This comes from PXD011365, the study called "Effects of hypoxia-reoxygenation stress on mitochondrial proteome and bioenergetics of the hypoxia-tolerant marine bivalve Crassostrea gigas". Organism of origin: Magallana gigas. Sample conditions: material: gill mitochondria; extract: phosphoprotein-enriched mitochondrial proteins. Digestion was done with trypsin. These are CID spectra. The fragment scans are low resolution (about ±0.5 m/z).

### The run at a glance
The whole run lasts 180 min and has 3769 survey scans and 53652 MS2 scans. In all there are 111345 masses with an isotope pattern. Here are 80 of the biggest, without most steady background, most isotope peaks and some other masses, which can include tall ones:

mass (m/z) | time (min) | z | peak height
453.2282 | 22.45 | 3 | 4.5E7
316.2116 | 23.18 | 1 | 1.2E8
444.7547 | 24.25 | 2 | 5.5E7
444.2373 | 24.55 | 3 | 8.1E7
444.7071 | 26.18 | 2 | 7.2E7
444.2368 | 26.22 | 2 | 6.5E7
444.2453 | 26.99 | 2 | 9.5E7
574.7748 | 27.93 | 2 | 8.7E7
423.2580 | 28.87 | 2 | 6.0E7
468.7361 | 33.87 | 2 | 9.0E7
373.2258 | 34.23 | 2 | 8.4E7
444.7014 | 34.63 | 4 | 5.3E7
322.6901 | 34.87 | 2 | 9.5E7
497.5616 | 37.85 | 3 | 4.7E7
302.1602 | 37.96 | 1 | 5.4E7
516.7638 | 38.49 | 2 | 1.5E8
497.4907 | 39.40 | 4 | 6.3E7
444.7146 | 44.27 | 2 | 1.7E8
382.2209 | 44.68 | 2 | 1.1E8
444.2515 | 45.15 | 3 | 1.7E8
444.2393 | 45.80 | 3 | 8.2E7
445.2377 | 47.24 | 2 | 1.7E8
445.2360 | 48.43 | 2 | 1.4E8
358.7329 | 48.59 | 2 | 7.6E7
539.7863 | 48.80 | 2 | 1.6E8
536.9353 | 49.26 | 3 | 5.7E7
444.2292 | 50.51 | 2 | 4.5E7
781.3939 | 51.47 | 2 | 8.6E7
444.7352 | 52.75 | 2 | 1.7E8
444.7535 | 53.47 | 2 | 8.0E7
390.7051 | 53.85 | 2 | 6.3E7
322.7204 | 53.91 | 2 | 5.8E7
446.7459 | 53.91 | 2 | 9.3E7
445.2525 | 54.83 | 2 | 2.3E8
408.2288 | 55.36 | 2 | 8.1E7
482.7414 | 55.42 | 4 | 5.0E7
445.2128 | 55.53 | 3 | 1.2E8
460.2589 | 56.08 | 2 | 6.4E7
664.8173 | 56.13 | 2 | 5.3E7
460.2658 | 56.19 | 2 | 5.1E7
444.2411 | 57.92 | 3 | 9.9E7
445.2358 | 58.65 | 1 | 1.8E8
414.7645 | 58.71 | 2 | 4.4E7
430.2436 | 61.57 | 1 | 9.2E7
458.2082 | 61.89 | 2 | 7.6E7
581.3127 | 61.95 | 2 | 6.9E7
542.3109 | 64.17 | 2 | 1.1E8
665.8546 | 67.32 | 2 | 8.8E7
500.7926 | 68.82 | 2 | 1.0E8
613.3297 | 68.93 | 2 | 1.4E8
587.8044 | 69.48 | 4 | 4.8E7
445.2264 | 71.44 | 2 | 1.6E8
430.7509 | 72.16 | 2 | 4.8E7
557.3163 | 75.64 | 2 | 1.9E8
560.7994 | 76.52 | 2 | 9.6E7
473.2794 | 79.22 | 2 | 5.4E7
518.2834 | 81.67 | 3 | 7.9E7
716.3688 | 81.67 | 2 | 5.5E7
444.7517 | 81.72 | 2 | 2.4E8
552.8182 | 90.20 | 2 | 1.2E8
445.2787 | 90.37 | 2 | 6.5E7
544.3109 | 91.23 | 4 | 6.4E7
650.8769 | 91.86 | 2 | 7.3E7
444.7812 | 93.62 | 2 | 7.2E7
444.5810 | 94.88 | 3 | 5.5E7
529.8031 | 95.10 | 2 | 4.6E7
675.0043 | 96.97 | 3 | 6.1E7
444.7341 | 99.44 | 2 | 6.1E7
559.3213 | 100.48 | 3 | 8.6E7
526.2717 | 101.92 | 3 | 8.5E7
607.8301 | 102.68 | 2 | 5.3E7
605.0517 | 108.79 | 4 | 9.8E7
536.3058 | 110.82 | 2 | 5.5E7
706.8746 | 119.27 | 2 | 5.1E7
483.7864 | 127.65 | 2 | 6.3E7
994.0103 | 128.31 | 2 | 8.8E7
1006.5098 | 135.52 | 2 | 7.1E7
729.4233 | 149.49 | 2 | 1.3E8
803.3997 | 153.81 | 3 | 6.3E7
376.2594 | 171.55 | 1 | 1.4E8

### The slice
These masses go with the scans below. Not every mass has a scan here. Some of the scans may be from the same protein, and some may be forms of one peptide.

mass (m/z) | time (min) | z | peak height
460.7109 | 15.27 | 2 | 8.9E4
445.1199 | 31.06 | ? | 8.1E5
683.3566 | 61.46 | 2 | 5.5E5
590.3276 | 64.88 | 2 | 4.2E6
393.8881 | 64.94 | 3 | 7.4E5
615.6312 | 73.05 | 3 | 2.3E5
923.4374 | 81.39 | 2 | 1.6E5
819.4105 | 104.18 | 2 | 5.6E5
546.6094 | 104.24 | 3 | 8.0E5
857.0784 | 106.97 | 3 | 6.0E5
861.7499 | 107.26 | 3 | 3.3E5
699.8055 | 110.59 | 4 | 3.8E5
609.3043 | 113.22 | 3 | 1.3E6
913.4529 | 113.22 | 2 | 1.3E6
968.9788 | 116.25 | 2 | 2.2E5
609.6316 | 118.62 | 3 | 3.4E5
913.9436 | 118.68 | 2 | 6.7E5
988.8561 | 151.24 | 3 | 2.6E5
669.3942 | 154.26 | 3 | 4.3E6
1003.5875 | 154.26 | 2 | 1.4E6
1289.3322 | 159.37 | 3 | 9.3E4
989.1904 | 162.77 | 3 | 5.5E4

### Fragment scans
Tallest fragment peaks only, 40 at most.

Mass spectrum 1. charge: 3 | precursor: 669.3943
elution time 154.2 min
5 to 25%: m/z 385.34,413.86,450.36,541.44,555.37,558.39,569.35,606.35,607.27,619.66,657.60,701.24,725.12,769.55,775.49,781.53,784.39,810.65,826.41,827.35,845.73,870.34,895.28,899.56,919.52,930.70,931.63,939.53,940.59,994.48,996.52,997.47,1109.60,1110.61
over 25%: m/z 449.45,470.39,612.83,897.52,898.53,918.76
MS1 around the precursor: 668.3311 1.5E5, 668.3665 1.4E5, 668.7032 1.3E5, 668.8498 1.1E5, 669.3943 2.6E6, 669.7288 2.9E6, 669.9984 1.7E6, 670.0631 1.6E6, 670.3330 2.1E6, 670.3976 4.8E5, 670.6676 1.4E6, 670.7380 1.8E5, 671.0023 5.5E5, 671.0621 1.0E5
Annotation: 449.45 (y8++) | 555.37 (b11++) | 558.39 (y5+) | 606.35 (b7+) | 619.66 (y11++) | 725.12 (b14++) | 769.55 (b8+) | 781.53 (b15++) | 845.73 (b16++) | 895.28 (b17++) | 897.52 (y8+) | 898.53 (y8+ iso1) | 918.76 (y17++) | 930.70 (b18++) | 996.52 (b10+) | 997.47 (b10+ iso1) | 1109.60 (b11+) | 1110.61 (b11+ iso1)
Best match: GLPPVAAYLNIPEIIQVAK (highly likely)

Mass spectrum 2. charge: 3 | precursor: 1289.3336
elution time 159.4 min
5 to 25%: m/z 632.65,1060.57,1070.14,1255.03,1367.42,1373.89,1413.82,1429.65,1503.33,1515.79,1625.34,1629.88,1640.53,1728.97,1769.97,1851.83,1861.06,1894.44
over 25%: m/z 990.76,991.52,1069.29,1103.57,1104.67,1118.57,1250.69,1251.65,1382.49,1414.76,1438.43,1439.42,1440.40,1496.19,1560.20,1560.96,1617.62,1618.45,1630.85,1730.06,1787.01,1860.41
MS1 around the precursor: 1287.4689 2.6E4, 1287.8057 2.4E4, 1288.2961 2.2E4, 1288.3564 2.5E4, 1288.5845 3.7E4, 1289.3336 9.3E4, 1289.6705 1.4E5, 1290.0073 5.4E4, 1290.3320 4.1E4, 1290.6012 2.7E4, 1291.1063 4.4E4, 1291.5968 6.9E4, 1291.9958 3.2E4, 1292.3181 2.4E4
Annotation: 632.65 (y5+) | 990.76 (y8+) | 1060.57 (b19-H2O++ or y27+++) | 1103.57 (y9+) | 1104.67 (y9+ iso1) | 1250.69 (y10+) | 1251.65 (y10+ iso1) | 1255.03 (b11+) | 1373.89 (b12-H2O+ or b24-NH3++) | 1382.49 (b24++) | 1413.82 (y11+) | 1496.19 (b26++) | 1560.96 (b27++) | 1617.62 (b28++) | 1629.88 (y13+) | 1728.97 (y14+) | 1787.01 (b31++) | 1860.41 (b32++)
Best match: TN(deam)IPFLLNVLQHDQFLSGVVDTYFIDENPQLFK (less likely); alternatively TNIPFLLNVLQHDQFLSGVVDTYFIDEN(deam)PQLFK (less likely); alternatively TNIPFLLN(deam)VLQHDQFLSGVVDTYFIDENPQLFK (less likely); alternatively TNIPFLLNVLQHDQFLSGVVDTYFIDENPQLFK at M+1 (less likely)

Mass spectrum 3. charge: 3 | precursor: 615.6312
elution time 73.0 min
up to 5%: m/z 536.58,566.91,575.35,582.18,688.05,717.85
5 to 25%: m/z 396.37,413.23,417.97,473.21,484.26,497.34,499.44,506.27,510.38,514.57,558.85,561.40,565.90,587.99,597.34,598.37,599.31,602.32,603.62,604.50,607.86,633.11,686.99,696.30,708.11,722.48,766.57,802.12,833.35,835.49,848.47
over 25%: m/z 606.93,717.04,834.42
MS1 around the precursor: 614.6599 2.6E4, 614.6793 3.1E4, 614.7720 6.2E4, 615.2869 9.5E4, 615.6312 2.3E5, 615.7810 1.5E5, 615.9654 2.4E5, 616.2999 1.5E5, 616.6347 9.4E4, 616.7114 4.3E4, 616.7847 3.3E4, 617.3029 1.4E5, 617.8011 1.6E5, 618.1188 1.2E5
Annotation: 413.23 (b5+) | 417.97 (y7++) | 499.44 (y8++) | 506.27 (b10++) | 606.93 (y10++) | 633.11 (b7+) | 717.04 (y12++) | 766.57 (y13++) | 802.12 (y14++) | 834.42 (y7+) | 835.49 (y7+ iso1) | 848.47 (b9+)
Best match: GANAVGYTNYPDNVVYK (highly likely)

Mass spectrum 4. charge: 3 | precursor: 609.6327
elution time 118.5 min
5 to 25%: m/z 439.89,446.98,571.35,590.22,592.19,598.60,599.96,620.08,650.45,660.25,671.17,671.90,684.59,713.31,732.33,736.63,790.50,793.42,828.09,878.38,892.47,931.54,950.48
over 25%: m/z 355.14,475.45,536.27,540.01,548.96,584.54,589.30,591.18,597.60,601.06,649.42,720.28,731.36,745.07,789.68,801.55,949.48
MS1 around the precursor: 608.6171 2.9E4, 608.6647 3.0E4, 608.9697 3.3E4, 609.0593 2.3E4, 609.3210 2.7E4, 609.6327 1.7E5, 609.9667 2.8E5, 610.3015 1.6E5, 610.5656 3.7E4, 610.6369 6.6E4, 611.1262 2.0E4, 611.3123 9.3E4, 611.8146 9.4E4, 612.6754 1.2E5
Annotation: 439.89 (b9++) | 446.98 (y8++) | 475.45 (y9++) | 536.27 (y4+) | 548.96 (y10++) | 584.54 (y11++) | 589.30 (b6+) | 590.22 (b6+ iso1) | 620.08 (y12++) | 649.42 (y5+) | 650.45 (y5+ iso1) | 660.25 (b7+) | 684.59 (y13++) | 713.31 (b8-H2O+) | 731.36 (b8+) | 732.33 (b8+ iso1) | 828.09 (y16++) | 878.38 (b9+ or y17++) | 892.47 (y8+) | 949.48 (y9+) | 950.48 (y9+ iso1)
Best match: ATSEAEAAFGN(deam)GALFLEK (highly likely)

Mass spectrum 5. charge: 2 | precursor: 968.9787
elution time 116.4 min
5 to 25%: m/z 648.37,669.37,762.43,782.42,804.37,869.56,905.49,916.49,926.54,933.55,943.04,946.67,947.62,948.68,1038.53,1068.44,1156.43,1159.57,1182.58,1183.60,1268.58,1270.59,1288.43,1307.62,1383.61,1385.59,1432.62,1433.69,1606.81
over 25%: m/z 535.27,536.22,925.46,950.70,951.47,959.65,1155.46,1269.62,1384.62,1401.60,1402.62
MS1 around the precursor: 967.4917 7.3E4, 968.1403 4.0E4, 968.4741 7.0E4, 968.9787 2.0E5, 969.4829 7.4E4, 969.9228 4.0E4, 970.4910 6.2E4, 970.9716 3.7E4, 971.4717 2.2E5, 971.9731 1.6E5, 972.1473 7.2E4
Annotation: 669.37 (b8+) | 782.42 (b9+) | 804.37 (y8+) | 869.56 (b10+) | 905.49 (y9+) | 933.55 (y19++) | 959.65 (parent-H2O++) | 1068.44 (y10+) | 1155.46 (y11+) | 1156.43 (y11+ iso1) | 1268.58 (y12+) | 1606.81 (b17+)
Best match: AGGVIEAAISYTGDVSDPSK (highly likely); alternatively QDIFYSGSIYNIPQYK at M+1 (less likely)

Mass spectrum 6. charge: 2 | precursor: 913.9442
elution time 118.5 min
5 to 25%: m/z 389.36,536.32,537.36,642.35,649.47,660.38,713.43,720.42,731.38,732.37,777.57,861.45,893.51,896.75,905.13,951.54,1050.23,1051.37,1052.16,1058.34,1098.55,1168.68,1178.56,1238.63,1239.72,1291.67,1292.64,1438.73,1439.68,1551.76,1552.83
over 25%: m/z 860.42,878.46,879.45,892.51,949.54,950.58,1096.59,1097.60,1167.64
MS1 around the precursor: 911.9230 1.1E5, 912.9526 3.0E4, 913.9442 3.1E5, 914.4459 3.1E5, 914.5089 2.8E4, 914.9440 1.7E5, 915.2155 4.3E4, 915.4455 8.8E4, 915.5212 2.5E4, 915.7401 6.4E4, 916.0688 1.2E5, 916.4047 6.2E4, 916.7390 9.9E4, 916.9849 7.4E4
The same neutral mass as scan 4, at another charge and at about the same time. The peaks in common include scan 4's b7+, b8+, y4+, y5+, y8+ and y9+.
Annotation: 389.36 (y3+ or b4+) | 536.32 (y4+) | 537.36 (y4+ iso1) | 642.35 (b7-H2O+) | 649.47 (y5+) | 660.38 (b7+) | 713.43 (b8-H2O+) | 720.42 (y6+) | 731.38 (b8+) | 732.37 (b8+ iso1) | 777.57 (y7+) | 860.42 (b9-H2O+) | 861.45 (b9-H2O+ iso1) | 878.46 (b9+) | 879.45 (b9+ iso1) | 892.51 (y8+) | 893.51 (y8+ iso1) | 905.13 (parent-H2O++) | 949.54 (y9+) | 950.58 (y9+ iso1) | 1096.59 (y10+) | 1097.60 (y10+ iso1) | 1167.64 (y11+) | 1168.68 (y11+ iso1) | 1178.56 (b13+) | 1238.63 (y12+) | 1239.72 (y12+ iso1) | 1291.67 (b14+) | 1292.64 (b14+ iso1) | 1438.73 (y14+ or b15+) | 1551.76 (b16+) | 1552.83 (b16+ iso1)
Best match: ATSEAEAAFGN(deam)GALFLEK (almost certain)

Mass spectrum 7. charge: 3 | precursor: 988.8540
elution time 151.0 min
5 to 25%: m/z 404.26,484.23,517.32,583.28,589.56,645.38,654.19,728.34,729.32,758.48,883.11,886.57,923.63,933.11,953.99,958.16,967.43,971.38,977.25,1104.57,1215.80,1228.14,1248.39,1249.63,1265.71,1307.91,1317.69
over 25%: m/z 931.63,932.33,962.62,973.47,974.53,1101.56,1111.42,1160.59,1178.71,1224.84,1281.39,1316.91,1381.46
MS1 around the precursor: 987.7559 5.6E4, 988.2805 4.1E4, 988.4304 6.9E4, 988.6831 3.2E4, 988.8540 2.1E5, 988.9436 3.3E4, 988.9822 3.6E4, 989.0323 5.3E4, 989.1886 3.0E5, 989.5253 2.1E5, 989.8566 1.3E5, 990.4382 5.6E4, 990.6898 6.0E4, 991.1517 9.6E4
Annotation: 404.26 (y4+) | 517.32 (y5+) | 645.38 (y6+) | 758.48 (y7+) | 883.11 (b16++) | 886.57 (y8+) | 923.63 (b17-H2O++) | 932.33 (b17++) | 973.47 (y9+) | 1101.56 (y10+) | 1160.59 (b21++) | 1215.80 (b22-H2O++) | 1224.84 (b22++) | 1248.39 (y23++) | 1265.71 (b11+) | 1281.39 (b23++) | 1307.91 (b24-H2O++) | 1316.91 (b24++) | 1381.46 (b25++)
Best match: LQVEHTVTEEVTGIDLVQSQIQIAEGK (highly likely)

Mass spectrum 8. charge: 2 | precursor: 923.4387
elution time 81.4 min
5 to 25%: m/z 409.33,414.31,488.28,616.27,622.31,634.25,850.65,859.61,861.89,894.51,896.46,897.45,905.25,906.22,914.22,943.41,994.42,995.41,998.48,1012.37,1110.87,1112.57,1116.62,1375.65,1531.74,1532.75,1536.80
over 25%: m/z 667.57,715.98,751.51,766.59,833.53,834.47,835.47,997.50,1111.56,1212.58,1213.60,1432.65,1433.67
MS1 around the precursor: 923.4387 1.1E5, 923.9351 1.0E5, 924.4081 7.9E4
Annotation: 409.33 (y3+) | 414.31 (b5+) | 616.27 (b7-H2O+) | 622.31 (y5+) | 634.25 (b7+) | 766.59 (y13++) | 834.47 (y7+) | 835.47 (y7+ iso1) | 859.61 (y15++) | 994.42 (b10-H2O+) | 995.41 (b10-NH3+) | 997.50 (y8+) | 998.48 (y8+ iso1) | 1012.37 (b10+) | 1111.56 (y9+) | 1112.57 (y9+ iso1) | 1212.58 (y10+) | 1213.60 (y10+ iso1) | 1375.65 (y11+) | 1432.65 (y12+) | 1433.67 (y12+ iso1) | 1531.74 (y13+) | 1532.75 (y13+ iso1) | 1536.80 (b15+)
Best match: GAN(deam)AVGYTNYPDNVVYK (highly likely)

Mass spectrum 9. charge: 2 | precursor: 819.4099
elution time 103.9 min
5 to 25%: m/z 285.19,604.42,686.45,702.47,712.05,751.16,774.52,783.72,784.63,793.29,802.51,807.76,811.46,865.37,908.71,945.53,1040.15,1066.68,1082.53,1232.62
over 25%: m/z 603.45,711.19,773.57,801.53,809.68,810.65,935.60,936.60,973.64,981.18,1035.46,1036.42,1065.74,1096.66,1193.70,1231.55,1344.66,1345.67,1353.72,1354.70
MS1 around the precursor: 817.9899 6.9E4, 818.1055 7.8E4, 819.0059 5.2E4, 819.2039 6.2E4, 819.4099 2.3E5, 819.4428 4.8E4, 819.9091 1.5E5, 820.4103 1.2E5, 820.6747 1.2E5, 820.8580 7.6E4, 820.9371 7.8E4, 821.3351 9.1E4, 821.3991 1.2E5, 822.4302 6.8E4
Annotation: 285.19 (b2+) | 603.45 (y5+) | 604.42 (y5+ iso1) | 702.47 (b5+) | 751.16 (y12++) | 773.57 (y7+) | 774.52 (y7+ iso1) | 810.65 (parent-H2O++) | 865.37 (b6+) | 936.60 (y8+) | 1035.46 (b8+) | 1036.42 (b8+ iso1) | 1193.70 (y10+) | 1231.55 (b10+) | 1232.62 (b10+ iso1) | 1344.66 (b11+) | 1345.67 (b11+ iso1) | 1353.72 (y11+) | 1354.70 (y11+ iso1)
Best match: HFC(cam)EQYGLPVIFK (almost certain)

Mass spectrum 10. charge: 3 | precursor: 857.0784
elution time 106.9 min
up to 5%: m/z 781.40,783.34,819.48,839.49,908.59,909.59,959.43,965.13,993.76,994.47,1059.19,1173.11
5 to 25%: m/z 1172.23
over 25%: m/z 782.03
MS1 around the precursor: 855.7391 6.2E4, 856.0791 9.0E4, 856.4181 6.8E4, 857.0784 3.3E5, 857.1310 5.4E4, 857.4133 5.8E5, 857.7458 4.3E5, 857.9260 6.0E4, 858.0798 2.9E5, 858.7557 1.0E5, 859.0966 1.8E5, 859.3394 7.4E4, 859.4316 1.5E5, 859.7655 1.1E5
Annotation: 782.03 (y20+++) | 908.59 (y15++) | 993.76 (y17++) | 1059.19 (y18++) | 1172.23 (y20++)
Best match: LLPEMGLSQDEIELHGC(cam)AIQC(cam)R (about even)

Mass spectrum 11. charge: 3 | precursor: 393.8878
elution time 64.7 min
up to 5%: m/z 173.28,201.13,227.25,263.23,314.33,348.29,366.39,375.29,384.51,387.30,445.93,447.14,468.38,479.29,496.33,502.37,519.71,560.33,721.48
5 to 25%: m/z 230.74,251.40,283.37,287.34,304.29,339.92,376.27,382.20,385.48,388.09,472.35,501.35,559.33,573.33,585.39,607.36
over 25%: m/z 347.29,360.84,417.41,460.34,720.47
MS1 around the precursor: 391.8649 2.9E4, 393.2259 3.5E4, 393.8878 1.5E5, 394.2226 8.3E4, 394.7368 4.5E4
Annotation: 230.74 (y4++) | 287.34 (y5++) | 304.29 (b5++) | 347.29 (y3+) | 360.84 (b6++) | 388.09 (parent-H2O+++) | 417.41 (b7++) | 445.93 (b8++) | 460.34 (y4+) | 479.29 (b4+) | 573.33 (y5+) | 607.36 (b5+) | 720.47 (b6+) | 721.48 (b6+ iso1)
Best match: HIEVQILGDR (almost certain)

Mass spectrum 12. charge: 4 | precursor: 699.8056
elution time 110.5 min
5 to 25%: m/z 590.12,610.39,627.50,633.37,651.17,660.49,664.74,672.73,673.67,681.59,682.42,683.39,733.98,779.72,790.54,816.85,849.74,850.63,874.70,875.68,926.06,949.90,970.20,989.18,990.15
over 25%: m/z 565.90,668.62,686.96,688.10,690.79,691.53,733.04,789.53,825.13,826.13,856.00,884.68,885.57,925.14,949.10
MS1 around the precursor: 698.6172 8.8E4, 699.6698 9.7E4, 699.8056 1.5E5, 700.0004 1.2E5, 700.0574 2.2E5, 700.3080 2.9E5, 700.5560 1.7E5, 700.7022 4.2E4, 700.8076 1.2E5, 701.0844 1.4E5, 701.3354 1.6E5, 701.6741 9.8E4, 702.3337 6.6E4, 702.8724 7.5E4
Annotation: 610.39 (b11++) | 733.04 (y11++) | 789.53 (y12++) | 825.13 (y13++) | 856.00 (y21+++) | 925.14 (y15++) | 989.18 (y16++)
Best match: AC(cam)TEMNIQTVAIYSEQDMMHMHR (highly likely)

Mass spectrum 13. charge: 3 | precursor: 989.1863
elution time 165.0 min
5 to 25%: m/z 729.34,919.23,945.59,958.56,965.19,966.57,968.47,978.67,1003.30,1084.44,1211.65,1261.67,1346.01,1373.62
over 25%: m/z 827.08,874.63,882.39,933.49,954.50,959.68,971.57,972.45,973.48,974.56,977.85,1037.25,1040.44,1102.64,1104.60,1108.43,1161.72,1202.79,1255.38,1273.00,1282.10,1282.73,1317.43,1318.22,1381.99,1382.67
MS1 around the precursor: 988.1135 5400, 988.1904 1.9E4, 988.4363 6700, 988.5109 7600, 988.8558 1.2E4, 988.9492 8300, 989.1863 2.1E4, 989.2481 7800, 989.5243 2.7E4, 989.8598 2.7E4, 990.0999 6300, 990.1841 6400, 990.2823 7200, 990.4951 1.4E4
Annotation: 965.19 (y18++) | 973.48 (y9+) | 1040.44 (b19++) | 1084.44 (y10-H2O+) | 1102.64 (y10+) | 1104.60 (b20++) | 1282.10 (b23++) | 1317.43 (b24++) | 1381.99 (b25++)
Best match: LQVEHTVTEEVTGIDLVQ(deam)SQIQIAEGK (about even); alternatively LQVEHTVTEEVTGIDLVQSQ(deam)IQIAEGK (less likely); alternatively LQ(deam)VEHTVTEEVTGIDLVQSQIQIAEGK (less likely)

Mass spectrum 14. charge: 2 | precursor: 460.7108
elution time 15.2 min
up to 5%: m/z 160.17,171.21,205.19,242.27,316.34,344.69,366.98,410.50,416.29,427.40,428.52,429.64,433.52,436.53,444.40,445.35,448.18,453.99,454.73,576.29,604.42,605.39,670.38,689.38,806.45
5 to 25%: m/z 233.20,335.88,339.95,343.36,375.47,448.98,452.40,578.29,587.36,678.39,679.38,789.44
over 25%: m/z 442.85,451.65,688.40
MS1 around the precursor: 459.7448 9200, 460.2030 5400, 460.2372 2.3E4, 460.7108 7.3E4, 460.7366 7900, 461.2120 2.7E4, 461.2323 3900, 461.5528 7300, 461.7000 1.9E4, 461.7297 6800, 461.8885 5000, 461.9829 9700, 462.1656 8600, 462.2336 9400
Annotation: 205.19 (a2+) | 233.20 (b2+) | 316.34 (b3-H2O+) | 335.88 (y6-H2O++) | 343.36 (y3+) | 344.69 (y6++) | 445.35 (b4-H2O+) | 451.65 (parent-H2O++) | 578.29 (b5+) | 587.36 (y5+) | 670.38 (y6-H2O+) | 688.40 (y6+) | 689.38 (y6+ iso1) | 789.44 (y7+)
Best match: MTTEDPAR (highly likely)

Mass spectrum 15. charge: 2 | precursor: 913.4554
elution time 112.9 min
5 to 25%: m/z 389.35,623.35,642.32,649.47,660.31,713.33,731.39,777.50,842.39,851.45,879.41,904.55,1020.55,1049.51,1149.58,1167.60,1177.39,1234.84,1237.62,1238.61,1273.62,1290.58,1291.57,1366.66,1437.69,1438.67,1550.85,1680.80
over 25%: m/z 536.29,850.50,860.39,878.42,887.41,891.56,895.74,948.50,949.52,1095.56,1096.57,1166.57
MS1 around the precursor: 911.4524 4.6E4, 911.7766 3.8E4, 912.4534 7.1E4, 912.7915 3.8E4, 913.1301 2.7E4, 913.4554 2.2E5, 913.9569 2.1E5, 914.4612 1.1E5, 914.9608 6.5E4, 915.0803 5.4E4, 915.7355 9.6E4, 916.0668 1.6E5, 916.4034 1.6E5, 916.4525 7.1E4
Against scan 6, this peptide measures about 0.98 Da lighter. Shared peaks include scan 6's b7+, b8+, b9+, y4+, y5+ and y7+.
Annotation: 389.35 (y3+) | 536.29 (y4+) | 642.32 (b7-H2O+) | 649.47 (y5+) | 660.31 (b7+) | 713.33 (b8-H2O+) | 731.39 (b8+) | 777.50 (y7+) | 860.39 (b9-H2O+) | 878.42 (b9+) | 879.41 (b9+ iso1) | 891.56 (y8+) | 904.55 (parent-H2O++) | 948.50 (y9+) | 949.52 (y9+ iso1) | 1049.51 (b11+) | 1095.56 (y10+) | 1096.57 (y10+ iso1) | 1149.58 (y11-NH3+ or a13+) | 1166.57 (y11+) | 1167.60 (y11+ iso1) | 1237.62 (y12+) | 1238.61 (y12+ iso1) | 1273.62 (b14-NH3+) | 1290.58 (b14+) | 1291.57 (b14+ iso1) | 1366.66 (y13+) | 1437.69 (b15+ or y14+) | 1550.85 (b16+)
Best match: ATSEAEAAFGNGALFLEK (almost certain)

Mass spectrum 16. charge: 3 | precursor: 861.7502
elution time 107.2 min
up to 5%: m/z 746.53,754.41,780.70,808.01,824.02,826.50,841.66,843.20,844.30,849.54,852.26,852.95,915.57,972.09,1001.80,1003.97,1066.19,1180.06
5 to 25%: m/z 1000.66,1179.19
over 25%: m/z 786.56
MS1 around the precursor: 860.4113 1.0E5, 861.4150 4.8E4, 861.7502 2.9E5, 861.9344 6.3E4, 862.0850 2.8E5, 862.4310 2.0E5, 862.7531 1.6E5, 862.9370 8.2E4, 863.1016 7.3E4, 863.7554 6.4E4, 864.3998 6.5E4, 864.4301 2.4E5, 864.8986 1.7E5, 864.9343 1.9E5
Annotation: 786.56 (y20+++) | 915.57 (y15++) | 1000.66 (y17++) | 1066.19 (y18++) | 1179.19 (y20++)
Best match: LLPEMGLSQDEIELHGC(cam)AIQC(pam)R (less likely)

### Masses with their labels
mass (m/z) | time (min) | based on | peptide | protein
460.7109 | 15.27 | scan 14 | MTTEDPAR | pyruvate carboxylase (K1QHI5)
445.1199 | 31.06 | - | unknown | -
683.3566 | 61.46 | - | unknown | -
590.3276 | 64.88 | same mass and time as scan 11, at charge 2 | HIEVQILGDR | pyruvate carboxylase (K1QHI5)
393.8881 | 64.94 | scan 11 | HIEVQILGDR | pyruvate carboxylase (K1QHI5)
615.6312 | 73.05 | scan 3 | GANAVGYTNYPDNVVYK | pyruvate carboxylase (K1QHI5)
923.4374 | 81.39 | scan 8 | GAN(deam)AVGYTNYPDNVVYK | pyruvate carboxylase (K1QHI5)
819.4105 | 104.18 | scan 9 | HFC(cam)EQYGLPVIFK | pyruvate carboxylase (K1QHI5)
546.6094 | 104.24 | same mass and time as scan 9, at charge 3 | HFC(cam)EQYGLPVIFK | pyruvate carboxylase (K1QHI5)
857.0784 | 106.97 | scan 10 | LLPEMGLSQDEIELHGC(cam)AIQC(cam)R (uncertain) | pyruvate carboxylase (K1QHI5), if the peptide is right
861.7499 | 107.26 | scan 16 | LLPEMGLSQDEIELHGC(cam)AIQC(pam)R (only a guess) | pyruvate carboxylase (K1QHI5), if the peptide is right
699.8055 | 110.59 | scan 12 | AC(cam)TEMNIQTVAIYSEQDMMHMHR | pyruvate carboxylase (K1QHI5)
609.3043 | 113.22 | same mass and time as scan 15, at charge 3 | ATSEAEAAFGNGALFLEK | pyruvate carboxylase (K1QHI5)
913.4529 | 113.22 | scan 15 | ATSEAEAAFGNGALFLEK | pyruvate carboxylase (K1QHI5)
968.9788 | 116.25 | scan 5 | AGGVIEAAISYTGDVSDPSK | pyruvate carboxylase (K1QHI5)
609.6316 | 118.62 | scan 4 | ATSEAEAAFGN(deam)GALFLEK | pyruvate carboxylase (K1QHI5)
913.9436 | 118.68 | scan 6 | ATSEAEAAFGN(deam)GALFLEK | pyruvate carboxylase (K1QHI5)
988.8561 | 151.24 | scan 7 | LQVEHTVTEEVTGIDLVQSQIQIAEGK | pyruvate carboxylase (K1QHI5)
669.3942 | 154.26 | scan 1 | GLPPVAAYLNIPEIIQVAK | pyruvate carboxylase (K1QHI5)
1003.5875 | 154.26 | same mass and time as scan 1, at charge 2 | GLPPVAAYLNIPEIIQVAK | pyruvate carboxylase (K1QHI5)
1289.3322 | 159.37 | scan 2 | TN(deam)IPFLLNVLQHDQFLSGVVDTYFIDENPQLFK (only a guess) | pyruvate carboxylase (K1QHI5), if the peptide is right
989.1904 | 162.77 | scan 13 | LQVEHTVTEEVTGIDLVQ(deam)SQIQIAEGK (only a guess) | pyruvate carboxylase (K1QHI5), if the peptide is right

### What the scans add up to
- Scans 1, 3, 4, 5, 6, 7, 8, 9, 11, 12, 14 and 15: 9 peptides of pyruvate carboxylase (CGI_10017251, K1QHI5, Magallana gigas). These scans cover residues 240-262, 274-292, 367-379, 405-422, 429-438, 514-540, 563-570, 831-847 and 882-901 of its 1374 residues. Scans 2, 10, 13 and 16 may belong here too.